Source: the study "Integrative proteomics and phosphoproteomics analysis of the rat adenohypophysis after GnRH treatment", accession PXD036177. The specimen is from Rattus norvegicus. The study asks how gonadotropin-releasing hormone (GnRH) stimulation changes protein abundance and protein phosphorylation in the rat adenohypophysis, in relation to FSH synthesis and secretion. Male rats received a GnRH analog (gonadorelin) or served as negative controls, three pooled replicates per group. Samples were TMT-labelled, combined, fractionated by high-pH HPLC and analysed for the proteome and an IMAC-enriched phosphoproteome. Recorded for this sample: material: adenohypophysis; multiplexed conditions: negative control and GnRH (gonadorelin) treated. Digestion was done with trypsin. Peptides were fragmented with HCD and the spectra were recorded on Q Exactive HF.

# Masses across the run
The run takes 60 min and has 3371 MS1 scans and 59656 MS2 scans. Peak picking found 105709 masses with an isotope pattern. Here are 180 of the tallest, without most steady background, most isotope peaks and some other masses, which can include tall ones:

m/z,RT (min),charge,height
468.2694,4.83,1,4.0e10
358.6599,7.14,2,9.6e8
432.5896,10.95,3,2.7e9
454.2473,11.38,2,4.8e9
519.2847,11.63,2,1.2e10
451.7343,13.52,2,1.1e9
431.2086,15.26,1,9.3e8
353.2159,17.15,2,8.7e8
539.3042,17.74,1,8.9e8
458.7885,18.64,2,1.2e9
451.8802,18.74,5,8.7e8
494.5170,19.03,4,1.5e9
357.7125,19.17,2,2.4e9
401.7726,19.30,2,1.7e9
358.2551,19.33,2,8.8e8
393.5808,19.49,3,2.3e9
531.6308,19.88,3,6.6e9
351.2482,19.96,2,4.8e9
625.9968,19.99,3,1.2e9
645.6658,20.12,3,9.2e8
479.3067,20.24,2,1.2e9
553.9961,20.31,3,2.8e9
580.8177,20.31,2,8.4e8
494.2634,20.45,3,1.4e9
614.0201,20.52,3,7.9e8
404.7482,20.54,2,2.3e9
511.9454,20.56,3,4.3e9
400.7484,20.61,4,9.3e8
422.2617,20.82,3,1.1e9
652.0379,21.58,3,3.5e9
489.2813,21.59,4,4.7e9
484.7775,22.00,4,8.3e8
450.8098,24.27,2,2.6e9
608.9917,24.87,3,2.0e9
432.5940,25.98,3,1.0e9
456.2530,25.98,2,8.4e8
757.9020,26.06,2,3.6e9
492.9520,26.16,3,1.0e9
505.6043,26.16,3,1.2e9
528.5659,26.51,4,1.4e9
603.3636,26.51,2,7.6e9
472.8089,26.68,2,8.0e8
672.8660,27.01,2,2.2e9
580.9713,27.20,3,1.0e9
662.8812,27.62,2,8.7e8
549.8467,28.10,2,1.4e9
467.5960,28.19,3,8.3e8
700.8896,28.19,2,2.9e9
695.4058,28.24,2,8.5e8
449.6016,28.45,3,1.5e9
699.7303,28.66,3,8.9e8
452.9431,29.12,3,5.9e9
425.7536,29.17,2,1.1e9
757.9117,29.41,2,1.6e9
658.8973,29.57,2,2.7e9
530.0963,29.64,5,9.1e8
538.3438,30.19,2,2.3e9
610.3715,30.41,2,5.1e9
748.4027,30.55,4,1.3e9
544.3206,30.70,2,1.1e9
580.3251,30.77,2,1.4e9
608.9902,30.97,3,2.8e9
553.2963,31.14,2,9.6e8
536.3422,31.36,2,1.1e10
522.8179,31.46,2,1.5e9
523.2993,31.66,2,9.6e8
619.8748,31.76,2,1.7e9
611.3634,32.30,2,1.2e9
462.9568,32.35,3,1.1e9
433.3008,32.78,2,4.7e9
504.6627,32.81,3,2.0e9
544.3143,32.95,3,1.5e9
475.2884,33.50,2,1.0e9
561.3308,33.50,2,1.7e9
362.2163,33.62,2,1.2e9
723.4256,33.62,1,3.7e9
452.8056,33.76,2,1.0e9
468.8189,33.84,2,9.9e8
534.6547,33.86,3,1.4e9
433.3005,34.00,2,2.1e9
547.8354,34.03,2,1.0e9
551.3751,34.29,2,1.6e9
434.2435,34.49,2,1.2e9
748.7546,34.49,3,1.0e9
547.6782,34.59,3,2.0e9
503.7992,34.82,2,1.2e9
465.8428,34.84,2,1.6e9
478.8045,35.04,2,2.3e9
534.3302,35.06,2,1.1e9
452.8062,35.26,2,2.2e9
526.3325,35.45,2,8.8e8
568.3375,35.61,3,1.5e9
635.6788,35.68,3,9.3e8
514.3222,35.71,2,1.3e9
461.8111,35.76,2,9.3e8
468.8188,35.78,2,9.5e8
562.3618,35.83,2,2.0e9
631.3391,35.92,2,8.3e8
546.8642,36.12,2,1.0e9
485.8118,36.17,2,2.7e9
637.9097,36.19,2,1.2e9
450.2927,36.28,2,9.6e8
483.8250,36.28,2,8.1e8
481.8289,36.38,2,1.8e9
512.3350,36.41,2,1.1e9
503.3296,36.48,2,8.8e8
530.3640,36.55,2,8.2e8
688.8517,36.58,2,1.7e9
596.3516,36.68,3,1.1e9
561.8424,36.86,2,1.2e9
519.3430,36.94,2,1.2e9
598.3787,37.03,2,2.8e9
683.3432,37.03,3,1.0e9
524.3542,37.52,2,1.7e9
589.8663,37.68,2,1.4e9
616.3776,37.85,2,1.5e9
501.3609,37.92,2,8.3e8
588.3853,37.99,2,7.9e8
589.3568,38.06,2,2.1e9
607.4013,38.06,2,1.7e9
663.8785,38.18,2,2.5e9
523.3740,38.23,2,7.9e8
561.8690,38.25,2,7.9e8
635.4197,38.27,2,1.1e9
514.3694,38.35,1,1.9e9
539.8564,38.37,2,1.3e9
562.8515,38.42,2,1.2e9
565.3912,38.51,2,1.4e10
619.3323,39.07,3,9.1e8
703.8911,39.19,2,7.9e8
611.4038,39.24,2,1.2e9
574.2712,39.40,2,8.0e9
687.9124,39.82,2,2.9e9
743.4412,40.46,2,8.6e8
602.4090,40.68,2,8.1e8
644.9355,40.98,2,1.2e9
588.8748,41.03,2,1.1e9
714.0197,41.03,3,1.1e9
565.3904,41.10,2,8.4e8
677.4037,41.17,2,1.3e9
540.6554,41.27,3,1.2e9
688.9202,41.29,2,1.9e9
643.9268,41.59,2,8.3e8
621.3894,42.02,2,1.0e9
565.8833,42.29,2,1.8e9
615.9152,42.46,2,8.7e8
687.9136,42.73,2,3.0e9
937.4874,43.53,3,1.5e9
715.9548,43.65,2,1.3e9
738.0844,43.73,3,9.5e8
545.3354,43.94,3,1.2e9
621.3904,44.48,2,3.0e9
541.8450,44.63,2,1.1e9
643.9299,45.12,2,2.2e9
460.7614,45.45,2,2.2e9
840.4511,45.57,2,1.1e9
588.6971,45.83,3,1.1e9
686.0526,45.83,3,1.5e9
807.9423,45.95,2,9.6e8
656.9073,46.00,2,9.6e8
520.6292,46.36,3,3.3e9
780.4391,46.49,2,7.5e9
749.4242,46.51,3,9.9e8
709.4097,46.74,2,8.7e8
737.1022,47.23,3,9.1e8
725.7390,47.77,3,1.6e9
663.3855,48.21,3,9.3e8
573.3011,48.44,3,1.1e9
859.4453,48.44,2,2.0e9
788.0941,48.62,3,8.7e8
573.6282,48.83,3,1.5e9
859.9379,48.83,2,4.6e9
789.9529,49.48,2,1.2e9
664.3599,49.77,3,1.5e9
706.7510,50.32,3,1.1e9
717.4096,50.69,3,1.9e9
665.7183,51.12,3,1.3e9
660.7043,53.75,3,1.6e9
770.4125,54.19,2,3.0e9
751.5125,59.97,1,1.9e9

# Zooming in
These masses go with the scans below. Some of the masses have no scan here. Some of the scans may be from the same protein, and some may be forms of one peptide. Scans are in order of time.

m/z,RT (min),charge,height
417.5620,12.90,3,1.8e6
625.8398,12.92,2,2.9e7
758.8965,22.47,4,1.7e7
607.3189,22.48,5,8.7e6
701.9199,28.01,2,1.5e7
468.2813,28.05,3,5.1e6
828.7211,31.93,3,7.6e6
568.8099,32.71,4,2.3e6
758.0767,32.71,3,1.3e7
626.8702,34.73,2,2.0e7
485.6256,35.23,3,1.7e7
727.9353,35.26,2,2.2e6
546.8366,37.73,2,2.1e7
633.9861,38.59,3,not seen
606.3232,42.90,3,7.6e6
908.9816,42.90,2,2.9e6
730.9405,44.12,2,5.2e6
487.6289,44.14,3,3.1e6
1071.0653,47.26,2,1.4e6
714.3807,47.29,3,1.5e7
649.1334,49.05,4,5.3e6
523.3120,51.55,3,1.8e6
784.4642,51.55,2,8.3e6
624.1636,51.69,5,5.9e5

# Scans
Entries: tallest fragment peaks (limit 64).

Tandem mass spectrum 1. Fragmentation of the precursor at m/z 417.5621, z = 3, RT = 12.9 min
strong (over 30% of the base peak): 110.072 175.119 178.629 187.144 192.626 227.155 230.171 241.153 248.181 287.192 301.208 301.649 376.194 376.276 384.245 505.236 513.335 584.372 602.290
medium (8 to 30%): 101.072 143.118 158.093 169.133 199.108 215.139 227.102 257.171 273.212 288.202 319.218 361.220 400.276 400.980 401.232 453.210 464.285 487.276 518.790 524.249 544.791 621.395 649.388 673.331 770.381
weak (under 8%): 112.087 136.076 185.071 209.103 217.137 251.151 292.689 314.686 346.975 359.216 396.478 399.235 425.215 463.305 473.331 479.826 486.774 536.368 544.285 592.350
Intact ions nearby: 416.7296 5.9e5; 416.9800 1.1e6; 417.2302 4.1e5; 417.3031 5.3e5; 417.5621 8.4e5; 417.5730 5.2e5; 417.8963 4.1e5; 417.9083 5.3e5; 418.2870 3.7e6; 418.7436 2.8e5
Fragment annotation: 112.087: imm(R-NH3), 158.093: y1-NH3, 175.119: y1, 230.171: cleaved tag, 287.192: b1, 301.649: y6(2+), 376.194: y4, 384.245: b2, 425.215: y9-H2O(2+), 505.236: y5, 602.290: y6, 621.395: a5, 649.388: b5, 673.331: y7, 770.381: y8
Shortlist:
1. [TMT6plex]-GPPPAPEGGSR (0.99)

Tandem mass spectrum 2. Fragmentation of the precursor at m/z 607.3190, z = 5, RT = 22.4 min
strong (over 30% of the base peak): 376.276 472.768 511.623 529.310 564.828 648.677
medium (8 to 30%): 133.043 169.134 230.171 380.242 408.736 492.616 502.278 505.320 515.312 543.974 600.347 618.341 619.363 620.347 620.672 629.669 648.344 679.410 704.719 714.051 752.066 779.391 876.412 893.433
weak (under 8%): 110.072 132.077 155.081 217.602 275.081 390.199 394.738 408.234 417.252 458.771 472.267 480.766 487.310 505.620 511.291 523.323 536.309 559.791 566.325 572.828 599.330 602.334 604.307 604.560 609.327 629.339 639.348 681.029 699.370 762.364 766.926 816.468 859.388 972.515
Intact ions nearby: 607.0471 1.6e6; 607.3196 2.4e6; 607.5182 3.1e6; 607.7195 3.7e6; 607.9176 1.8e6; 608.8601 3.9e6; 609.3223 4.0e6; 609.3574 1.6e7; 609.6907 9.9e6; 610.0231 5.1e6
Fragment annotation: 133.043: imm(C(cam)), 155.081: internal-GP, 230.171: cleaved tag, 275.081: internal-NC[Carbamidomethyl], 376.276: y1, 380.242: b3(2+), 390.199: y4(2+), 487.310: y2-H2O, 492.616: b7(3+), 502.278: b5(2+), 505.320: y2, 511.623: b8(3+), 543.974: b9(3+), 559.791: b6(2+), 602.334: y3-NH3, 619.363: y3, 629.669: b11(3+), 648.677: b12(3+), 681.029: b13(3+), 714.051: b14(3+), 752.066: b15(3+), 762.364: y4-NH3, 766.926: b8(2+), 779.391: y4, 876.412: y5-NH3, 893.433: y5, 972.515: b12(2+)
Shortlist:
1. [TMT6plex]-K[TMT6plex]GDEDDK[TMT6plex]GPPC[Carbamidomethyl]GPVNC[Carbamidomethyl]NEK[TMT6plex] (0.99)

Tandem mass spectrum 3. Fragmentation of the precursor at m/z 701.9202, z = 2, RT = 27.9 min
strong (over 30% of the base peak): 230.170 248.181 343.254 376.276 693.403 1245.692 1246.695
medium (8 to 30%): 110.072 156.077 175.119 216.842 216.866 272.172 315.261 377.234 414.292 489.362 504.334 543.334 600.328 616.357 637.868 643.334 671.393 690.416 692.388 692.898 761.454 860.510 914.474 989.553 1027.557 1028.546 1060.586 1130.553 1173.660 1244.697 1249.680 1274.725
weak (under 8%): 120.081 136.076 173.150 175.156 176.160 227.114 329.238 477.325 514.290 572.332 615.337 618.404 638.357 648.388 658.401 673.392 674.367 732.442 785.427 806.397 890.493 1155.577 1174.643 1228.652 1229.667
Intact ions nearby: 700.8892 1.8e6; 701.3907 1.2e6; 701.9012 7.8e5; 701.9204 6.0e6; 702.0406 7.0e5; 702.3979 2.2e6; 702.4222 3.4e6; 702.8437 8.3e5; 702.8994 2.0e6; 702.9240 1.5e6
Fragment annotation: 230.170: cleaved tag, 315.261: a1, 343.254: b1, 376.276: y1, 414.292: b2, 489.362: y2, 543.334: b3, 618.404: y3, 671.393: b4, 693.403: precursor-NH3(2+), 732.442: y4, 785.427: b5, 860.510: y5, 914.474: b6, 989.553: y6, 1027.557: b7, 1060.586: y7
Shortlist:
1. [TMT6plex]-IAEQNELK[TMT6plex] (0.99)

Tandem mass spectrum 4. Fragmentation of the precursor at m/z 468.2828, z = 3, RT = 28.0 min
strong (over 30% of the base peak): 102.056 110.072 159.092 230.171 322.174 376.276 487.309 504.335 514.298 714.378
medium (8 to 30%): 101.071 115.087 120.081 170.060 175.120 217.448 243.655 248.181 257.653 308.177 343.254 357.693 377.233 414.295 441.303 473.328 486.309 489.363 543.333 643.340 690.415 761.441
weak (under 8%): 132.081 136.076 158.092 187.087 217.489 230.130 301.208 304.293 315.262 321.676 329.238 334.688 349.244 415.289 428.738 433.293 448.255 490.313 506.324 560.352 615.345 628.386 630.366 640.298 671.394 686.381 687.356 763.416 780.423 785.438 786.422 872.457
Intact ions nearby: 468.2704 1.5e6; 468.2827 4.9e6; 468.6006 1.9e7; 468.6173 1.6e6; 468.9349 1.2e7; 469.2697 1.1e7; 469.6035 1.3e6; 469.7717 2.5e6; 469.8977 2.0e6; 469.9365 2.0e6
The same neutral mass as scan 3, at another charge and at about the same time. Recurring here: that scan's b1, b2, b3, b4, b5, y1 and y2.
Fragment annotation: 101.071: imm(Q), 102.056: imm(E), 230.171: cleaved tag, 315.262: a1, 343.254: b1, 376.276: y1, 414.295: b2, 489.363: y2, 543.333: b3, 671.394: b4, 785.438: b5
Shortlist:
1. [TMT6plex]-IAEQNELK[TMT6plex] (0.99)

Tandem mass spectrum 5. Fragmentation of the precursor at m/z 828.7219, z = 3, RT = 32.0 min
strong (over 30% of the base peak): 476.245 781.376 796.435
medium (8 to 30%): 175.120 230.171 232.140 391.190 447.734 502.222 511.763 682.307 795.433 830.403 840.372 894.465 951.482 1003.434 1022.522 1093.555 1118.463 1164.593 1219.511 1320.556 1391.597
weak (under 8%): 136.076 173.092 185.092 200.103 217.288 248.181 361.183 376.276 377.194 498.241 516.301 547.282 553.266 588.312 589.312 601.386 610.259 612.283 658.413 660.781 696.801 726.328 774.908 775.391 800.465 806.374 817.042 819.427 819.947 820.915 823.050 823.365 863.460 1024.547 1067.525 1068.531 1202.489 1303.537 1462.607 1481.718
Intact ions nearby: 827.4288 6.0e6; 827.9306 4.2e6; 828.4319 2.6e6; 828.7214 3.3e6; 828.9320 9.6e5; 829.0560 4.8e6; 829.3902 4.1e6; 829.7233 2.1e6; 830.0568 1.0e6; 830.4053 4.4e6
Fragment annotation: 136.076: imm(Y), 173.092: internal-AT, 175.120: y1, 200.103: internal-GAA, 230.171: cleaved tag, 232.140: y2, 361.183: y3, 498.241: y4, 502.222: y8(2+), 553.266: b2, 610.259: y10(2+), 612.283: y5, 660.781: y11(2+), 682.307: b3, 726.328: y6, 781.376: b4, 823.050: precursor-NH3(3+), 840.372: y7, 894.465: b5, 951.482: b6, 1003.434: y8, 1022.522: b7, 1093.555: b8, 1118.463: y9, 1164.593: b9, 1202.489: y10-NH3, 1219.511: y10, 1303.537: y11-NH3, 1320.556: y11, 1391.597: y12, 1481.718: b12
Shortlist:
1. [TMT6plex]-YC[Carbamidomethyl]EVLGAAATTDYNNNHEGR (0.99)

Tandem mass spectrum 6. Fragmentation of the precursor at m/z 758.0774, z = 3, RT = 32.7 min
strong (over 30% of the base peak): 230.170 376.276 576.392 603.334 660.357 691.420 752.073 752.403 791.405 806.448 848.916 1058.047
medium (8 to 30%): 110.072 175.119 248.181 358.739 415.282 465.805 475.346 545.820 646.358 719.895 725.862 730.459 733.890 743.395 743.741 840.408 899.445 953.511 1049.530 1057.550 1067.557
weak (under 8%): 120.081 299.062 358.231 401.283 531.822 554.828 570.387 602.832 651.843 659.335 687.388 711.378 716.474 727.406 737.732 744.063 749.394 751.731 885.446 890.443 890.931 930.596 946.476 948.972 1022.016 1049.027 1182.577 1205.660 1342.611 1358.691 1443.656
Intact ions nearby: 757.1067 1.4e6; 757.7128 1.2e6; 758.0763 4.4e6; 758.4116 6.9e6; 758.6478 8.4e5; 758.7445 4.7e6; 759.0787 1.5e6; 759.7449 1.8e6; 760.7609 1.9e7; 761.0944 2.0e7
Fragment annotation: 120.081: imm(F), 230.170: cleaved tag, 358.739: b2(2+), 376.276: y1, 415.282: b3(2+), 465.805: b4(2+), 475.346: y2, 545.820: b5(2+), 576.392: y3, 603.334: b6(2+), 651.843: b7-NH3(2+), 660.357: b7(2+), 691.420: y4, 716.474: b2, 733.890: b8(2+), 752.073: precursor-H2O(3+), 752.403: precursor-NH3(3+), 791.405: b9(2+), 806.448: y5, 840.408: b10-NH3(2+), 848.916: b10(2+), 890.443: b11-H2O(2+), 890.931: b11-NH3(2+), 899.445: b11(2+), 930.596: b4, 948.972: b12(2+), 953.511: y6, 1067.557: y7, 1182.577: y8, 1205.660: b6, 1342.611: y9, 1443.656: y10
Shortlist:
1. [TMT6plex]-K[TMT6plex]EITC[Carbamidomethyl]DNFDDTVK[TMT6plex] (0.99)

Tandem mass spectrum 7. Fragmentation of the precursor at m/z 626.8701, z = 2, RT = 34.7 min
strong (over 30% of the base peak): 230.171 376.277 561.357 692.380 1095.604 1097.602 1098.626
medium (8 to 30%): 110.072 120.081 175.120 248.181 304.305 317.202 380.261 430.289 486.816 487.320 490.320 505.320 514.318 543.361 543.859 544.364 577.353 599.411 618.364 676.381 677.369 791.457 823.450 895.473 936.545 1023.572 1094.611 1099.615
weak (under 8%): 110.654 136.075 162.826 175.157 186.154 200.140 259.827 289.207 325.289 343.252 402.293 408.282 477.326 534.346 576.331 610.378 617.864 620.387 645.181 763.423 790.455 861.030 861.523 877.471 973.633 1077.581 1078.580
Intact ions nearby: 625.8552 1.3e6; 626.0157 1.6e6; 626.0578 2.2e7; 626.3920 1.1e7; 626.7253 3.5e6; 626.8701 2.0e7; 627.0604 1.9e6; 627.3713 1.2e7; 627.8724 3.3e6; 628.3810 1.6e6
Fragment annotation: 120.081: imm(F), 230.171: cleaved tag, 289.207: a1, 317.202: b1, 376.277: y1, 402.293: a2, 430.289: b2, 490.320: y2, 561.357: y3, 577.353: b3, 617.864: precursor-H2O(2+), 618.364: precursor-NH3(2+), 676.381: y4, 692.380: b4, 763.423: b5, 823.450: y5, 877.471: b6, 936.545: y6
Shortlist:
1. [TMT6plex]-SLFDANK[TMT6plex] (0.99)

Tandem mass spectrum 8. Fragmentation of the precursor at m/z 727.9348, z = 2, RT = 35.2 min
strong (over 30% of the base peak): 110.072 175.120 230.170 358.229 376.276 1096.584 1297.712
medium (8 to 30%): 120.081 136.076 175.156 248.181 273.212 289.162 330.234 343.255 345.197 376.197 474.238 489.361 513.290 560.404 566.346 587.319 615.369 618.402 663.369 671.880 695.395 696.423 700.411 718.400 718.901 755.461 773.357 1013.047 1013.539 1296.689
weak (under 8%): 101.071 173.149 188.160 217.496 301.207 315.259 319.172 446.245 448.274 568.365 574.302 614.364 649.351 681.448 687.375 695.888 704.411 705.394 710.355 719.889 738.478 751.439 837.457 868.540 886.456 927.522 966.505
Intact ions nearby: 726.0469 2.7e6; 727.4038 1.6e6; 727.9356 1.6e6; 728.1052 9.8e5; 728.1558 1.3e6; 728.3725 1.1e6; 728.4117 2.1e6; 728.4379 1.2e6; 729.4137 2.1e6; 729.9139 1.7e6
Fragment annotation: 110.072: imm(H), 230.170: cleaved tag, 345.197: b1, 376.276: y1, 446.245: a2, 474.238: b2, 489.361: y2, 587.319: b3, 618.402: y3, 700.411: b4, 755.461: y4, 837.457: b5, 868.540: y5, 966.505: b6
Shortlist:
1. [TMT6plex]-DELIHELK[TMT6plex] (0.99)
Probably co-isolated: [TMT6plex]-QPLLGPPESMR, charge 2, m/z 727.41; its peaks: 175.120: y1, 568.365: b3, 681.448: b4, 773.357: y7, 1096.584: y10

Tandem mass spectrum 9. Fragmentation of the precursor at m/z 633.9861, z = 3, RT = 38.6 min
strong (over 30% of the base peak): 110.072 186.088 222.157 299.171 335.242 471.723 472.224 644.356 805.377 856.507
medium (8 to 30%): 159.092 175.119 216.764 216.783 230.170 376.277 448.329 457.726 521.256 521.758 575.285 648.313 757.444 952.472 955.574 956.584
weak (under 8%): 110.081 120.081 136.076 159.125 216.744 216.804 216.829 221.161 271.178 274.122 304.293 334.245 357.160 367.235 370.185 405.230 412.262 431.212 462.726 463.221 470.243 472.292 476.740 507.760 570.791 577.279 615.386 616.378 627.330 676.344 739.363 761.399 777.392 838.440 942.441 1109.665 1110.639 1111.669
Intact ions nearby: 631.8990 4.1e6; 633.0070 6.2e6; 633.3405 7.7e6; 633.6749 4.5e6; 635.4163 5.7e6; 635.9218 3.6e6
Fragment annotation: 110.072: imm(H), 159.092: imm(W), 175.119: y1, 230.170: cleaved tag, 367.235: b1, 370.185: b4(2+), 405.230: y3, 476.740: b6(2+), 577.279: y5, 648.313: y6, 739.363: b4, 761.399: y7, 838.440: b5, 952.472: b6
Shortlist:
1. [TMT6plex]-HQDEVNWIAGDVMR selected as M+1 (0.80)

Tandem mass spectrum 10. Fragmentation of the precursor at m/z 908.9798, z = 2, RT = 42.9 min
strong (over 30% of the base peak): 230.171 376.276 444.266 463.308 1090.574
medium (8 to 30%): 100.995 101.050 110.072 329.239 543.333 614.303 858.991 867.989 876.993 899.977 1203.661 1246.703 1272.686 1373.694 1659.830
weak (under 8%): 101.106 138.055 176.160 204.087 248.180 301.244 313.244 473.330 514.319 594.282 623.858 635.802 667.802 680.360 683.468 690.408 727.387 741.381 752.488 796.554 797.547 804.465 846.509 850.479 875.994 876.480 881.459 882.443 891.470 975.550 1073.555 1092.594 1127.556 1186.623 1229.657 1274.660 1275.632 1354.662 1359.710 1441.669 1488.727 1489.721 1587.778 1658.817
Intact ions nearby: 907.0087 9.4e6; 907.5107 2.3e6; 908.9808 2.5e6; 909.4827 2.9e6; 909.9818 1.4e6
Fragment annotation: 230.171: cleaved tag, 301.244: a1, 329.239: b1, 376.276: y1, 444.266: b2, 463.308: y2, 543.333: b3, 614.303: y3, 690.408: b4, 727.387: y4, 846.509: b5, 899.977: precursor-H2O(2+), 975.550: b6, 1073.555: b7-NH3, 1090.574: b7, 1127.556: y7, 1186.623: b8-NH3, 1203.661: b8, 1354.662: b9, 1373.694: y9, 1488.727: y10, 1489.721: y10 13C
Shortlist:
1. [TMT6plex]-VDVFREDLC[Trioxidation]SK[TMT6plex] (0.90)

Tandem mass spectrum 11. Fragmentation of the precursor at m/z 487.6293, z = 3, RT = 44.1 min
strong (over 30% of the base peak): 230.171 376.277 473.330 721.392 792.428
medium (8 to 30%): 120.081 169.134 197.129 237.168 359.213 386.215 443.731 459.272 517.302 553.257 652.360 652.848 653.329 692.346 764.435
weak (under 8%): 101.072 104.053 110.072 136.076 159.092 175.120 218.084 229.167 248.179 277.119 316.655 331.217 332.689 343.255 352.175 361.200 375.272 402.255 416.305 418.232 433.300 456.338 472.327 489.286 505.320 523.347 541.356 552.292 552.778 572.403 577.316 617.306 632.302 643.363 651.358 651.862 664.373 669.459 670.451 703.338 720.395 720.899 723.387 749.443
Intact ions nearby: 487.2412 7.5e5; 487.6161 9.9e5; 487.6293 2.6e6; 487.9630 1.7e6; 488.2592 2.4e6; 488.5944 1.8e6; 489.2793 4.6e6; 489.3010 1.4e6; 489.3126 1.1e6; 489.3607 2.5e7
Fragment annotation: 104.053: imm(M), 120.081: imm(F), 169.134: internal-PV-CO, 197.129: internal-PV, 230.171: cleaved tag, 237.168: y2(2+), 376.277: y1, 418.232: b2, 473.330: y2, 517.302: b3, 572.403: y3, 664.373: b4, 669.459: y4, 721.392: b5, 764.435: a6, 792.428: b6
Shortlist:
1. [TMT6plex]-GMVFGAPVPK[TMT6plex] (0.99)

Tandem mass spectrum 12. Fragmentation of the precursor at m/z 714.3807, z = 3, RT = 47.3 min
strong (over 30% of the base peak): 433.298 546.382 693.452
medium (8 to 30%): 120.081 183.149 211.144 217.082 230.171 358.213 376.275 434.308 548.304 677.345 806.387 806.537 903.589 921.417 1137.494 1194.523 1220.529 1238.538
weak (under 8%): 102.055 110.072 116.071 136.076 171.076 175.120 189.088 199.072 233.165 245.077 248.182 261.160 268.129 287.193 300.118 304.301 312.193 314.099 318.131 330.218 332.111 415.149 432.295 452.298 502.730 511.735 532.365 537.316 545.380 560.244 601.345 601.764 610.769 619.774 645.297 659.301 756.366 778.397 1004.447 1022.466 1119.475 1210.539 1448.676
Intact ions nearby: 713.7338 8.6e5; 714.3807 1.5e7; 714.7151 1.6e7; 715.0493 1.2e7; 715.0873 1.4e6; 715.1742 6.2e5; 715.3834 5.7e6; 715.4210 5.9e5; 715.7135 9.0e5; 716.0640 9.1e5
Fragment annotation: 102.055: imm(E), 120.081: imm(F), 183.149: internal-PL-CO, 189.088: internal-DT-CO, 199.072: internal-DT-H2O, 211.144: internal-PL, 217.082: internal-DT, 230.171: cleaved tag, 233.165: internal-LF-CO, 245.077: internal-ED, 261.160: internal-LF, 287.193: b1, 300.118: internal-TDT-H2O, 312.193: internal-TPL, 314.099: internal-DTD-H2O, 318.131: internal-TDT, 332.111: internal-DTD, 358.213: internal-PLF, 376.275: y1, 433.298: y2, 452.298: y6(2+), 546.382: y3, 548.304: b3, 677.345: b4, 693.452: y4, 778.397: a5, 806.387: b5, 806.537: y5, 903.589: y6, 921.417: b6, 1004.447: b7-H2O, 1022.466: b7, 1119.475: b8-H2O, 1137.494: b8, 1210.539: a9, 1220.529: b9-H2O, 1238.538: b9, 1448.676: b11
Shortlist:
1. [TMT6plex]-GFNEEDTDTPLFIGK[TMT6plex] (0.99)

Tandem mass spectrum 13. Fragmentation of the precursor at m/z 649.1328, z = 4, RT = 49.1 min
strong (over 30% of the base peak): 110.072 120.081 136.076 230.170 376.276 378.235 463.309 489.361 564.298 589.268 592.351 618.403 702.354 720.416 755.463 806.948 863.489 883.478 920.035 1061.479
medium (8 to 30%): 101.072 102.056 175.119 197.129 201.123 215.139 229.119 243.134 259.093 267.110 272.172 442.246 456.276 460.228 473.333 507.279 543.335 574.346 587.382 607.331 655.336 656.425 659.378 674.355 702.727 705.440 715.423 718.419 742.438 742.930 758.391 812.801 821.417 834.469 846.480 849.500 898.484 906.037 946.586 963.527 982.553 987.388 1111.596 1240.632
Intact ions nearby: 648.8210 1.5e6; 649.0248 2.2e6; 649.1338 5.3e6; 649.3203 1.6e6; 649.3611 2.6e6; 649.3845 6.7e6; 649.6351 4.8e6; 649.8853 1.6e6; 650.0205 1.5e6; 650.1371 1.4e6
Relative to scan 8, the neutral mass is about 1138.65 Da heavier. Recurring here: that scan's y1, y2, y3 and y4.
Fragment annotation: 102.056: imm(E), 110.072: imm(H), 197.129: internal-PV, 215.139: internal-EI-CO, 230.170: cleaved tag, 243.134: internal-EI, 267.110: internal-HE, 376.276: y1, 378.235: y4(2+), 460.228: b2, 489.361: y2, 589.268: b3, 618.403: y3, 659.378: b13(3+), 674.355: a4, 702.354: b4, 715.423: internal-LK[TMT6plex]DE, 755.463: y4, 806.948: b10(2+), 863.489: b11(2+), 898.484: b6, 920.035: b12(2+), 946.586: y12(2+)
Shortlist:
1. [TMT6plex]-DDEIPVLK[TMT6plex]DELIHELK[TMT6plex] (0.99)
Probably co-isolated: [TMT6plex]-FTELYVEELESK[TMT6plex], charge 3, m/z 649.03; its peaks: 463.309: y2, 592.351: y3, 607.331: b3, 705.440: y4, 720.416: b4, 883.478: b5, 963.527: y6, 982.553: b6, 1111.596: b7, 1240.632: b8

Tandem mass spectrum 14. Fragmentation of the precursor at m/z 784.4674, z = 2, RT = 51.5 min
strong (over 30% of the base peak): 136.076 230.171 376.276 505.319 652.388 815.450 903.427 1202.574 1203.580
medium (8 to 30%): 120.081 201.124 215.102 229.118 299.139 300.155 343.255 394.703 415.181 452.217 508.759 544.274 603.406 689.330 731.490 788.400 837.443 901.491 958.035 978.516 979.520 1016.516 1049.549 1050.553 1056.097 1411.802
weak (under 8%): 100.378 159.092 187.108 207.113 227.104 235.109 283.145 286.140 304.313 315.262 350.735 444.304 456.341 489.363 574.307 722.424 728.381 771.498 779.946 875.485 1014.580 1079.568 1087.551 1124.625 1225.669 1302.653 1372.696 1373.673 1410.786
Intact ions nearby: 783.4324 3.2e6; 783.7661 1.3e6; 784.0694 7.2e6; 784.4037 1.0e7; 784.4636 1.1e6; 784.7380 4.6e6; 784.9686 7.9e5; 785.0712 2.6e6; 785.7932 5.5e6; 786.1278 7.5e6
Fragment annotation: 120.081: imm(F), 230.171: cleaved tag, 315.262: a1, 343.255: b1, 376.276: y1, 444.304: b2, 489.363: y2, 722.424: b4, 731.490: y4, 837.443: b5, 1079.568: b7, 1124.625: y7, 1225.669: y8
Shortlist:
1. [TMT6plex]-LTFMDLELK[TMT6plex] (0.90)
Probably co-isolated: [TMT6plex]-TQDDVDIADVAYYFEK[TMT6plex], charge 3, m/z 784.07; its peaks: 505.319: y2, 574.307: b3, 652.388: y3, 689.330: b4, 788.400: b5, 815.450: y4, 903.427: b6, 978.516: y5, 1016.516: b7, 1049.549: y6, 1087.551: b8, 1202.574: b9

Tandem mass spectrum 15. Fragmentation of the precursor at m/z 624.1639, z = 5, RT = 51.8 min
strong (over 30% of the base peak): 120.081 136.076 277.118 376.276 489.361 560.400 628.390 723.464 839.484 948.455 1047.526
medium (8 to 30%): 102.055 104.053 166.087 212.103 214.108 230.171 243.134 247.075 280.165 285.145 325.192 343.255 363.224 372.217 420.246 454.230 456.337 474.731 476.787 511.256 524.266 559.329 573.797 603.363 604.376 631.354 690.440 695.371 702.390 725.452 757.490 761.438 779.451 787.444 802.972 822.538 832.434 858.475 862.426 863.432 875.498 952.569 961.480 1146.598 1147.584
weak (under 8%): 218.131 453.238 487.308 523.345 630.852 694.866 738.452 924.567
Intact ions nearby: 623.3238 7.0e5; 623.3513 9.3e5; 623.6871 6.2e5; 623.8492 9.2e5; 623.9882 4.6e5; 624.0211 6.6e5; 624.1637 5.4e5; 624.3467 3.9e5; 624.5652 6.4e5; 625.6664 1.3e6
Fragment annotation: 102.055: imm(E), 120.081: imm(F), 230.171: cleaved tag, 343.255: b1, 376.276: y1, 489.361: y2, 559.329: b3, 690.440: y4, 738.452: b9(2+), 787.444: b5, 802.972: b10(2+), 858.475: b6
Shortlist:
1. [TMT6plex]-ISELDAFLK[TMT6plex]EPALNEANLSNLK[TMT6plex] (0.90)

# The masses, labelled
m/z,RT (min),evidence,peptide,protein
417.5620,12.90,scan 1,[TMT6plex]-GPPPAPEGGSR,Bag6
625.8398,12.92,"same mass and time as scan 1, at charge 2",[TMT6plex]-GPPPAPEGGSR,Bag6
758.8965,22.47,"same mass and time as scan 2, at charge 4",[TMT6plex]-K[TMT6plex]GDEDDK[TMT6plex]GPPC[Carbamidomethyl]GPVNC[Carbamidomethyl]NEK[TMT6plex],Psme1
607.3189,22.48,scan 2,[TMT6plex]-K[TMT6plex]GDEDDK[TMT6plex]GPPC[Carbamidomethyl]GPVNC[Carbamidomethyl]NEK[TMT6plex],Psme1
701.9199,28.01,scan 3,[TMT6plex]-IAEQNELK[TMT6plex],Smchd1
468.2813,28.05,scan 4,[TMT6plex]-IAEQNELK[TMT6plex],Smchd1
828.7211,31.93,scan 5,[TMT6plex]-YC[Carbamidomethyl]EVLGAAATTDYNNNHEGR,Bag6
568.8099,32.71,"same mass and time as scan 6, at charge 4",[TMT6plex]-K[TMT6plex]EITC[Carbamidomethyl]DNFDDTVK[TMT6plex],Smchd1
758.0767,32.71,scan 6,[TMT6plex]-K[TMT6plex]EITC[Carbamidomethyl]DNFDDTVK[TMT6plex],Smchd1
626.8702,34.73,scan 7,[TMT6plex]-SLFDANK[TMT6plex],Smchd1
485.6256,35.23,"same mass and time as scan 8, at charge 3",[TMT6plex]-DELIHELK[TMT6plex],Eif5b
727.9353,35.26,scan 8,[TMT6plex]-DELIHELK[TMT6plex],Eif5b
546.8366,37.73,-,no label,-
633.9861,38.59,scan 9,[TMT6plex]-HQDEVNWIAGDVMR selected as M+1 (uncertain),"Smchd1, if the peptide is right"
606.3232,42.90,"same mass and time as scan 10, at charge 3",[TMT6plex]-VDVFREDLC[Trioxidation]SK[TMT6plex],Psme1
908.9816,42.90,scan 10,[TMT6plex]-VDVFREDLC[Trioxidation]SK[TMT6plex],Psme1
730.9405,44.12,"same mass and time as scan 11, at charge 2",[TMT6plex]-GMVFGAPVPK[TMT6plex],Smchd1
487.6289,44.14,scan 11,[TMT6plex]-GMVFGAPVPK[TMT6plex],Smchd1
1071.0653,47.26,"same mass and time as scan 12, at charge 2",[TMT6plex]-GFNEEDTDTPLFIGK[TMT6plex],Smchd1
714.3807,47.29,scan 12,[TMT6plex]-GFNEEDTDTPLFIGK[TMT6plex],Smchd1
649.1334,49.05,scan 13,[TMT6plex]-DDEIPVLK[TMT6plex]DELIHELK[TMT6plex],Eif5b
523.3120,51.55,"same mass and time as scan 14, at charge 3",[TMT6plex]-LTFMDLELK[TMT6plex],Smchd1
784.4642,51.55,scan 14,[TMT6plex]-LTFMDLELK[TMT6plex],Smchd1
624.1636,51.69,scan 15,[TMT6plex]-ISELDAFLK[TMT6plex]EPALNEANLSNLK[TMT6plex],Psme1

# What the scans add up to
- Scans 1 and 5: 2 peptides of Large proline-rich protein BAG6 (Bag6, Q6MG49). These scans cover residues 292-311 and 1001-1011 of its 1146 residues.
- Scans 2, 10 and 15: 3 peptides of Proteasome activator complex subunit 1 (Psme1, Q63797). These scans cover residues 14-24, 37-58 and 91-109 of its 249 residues.
- Scans 3, 4, 6, 7, 11, 12 and 14: 6 peptides of Structural maintenance of chromosomes flexible hinge domain containing 1 (Smchd1, A0A8I6GAU4). These scans cover residues 166-178, 612-620, 1629-1643, 1728-1734, 1782-1789 and 1974-1983 of its 2092 residues. Scan 9 may belong here too.
- Scans 8 and 13: 2 peptides of Eukaryotic translation initiation factor 5B (Eif5b, B2GUV7). These scans cover residues 949-964 of its 1216 residues.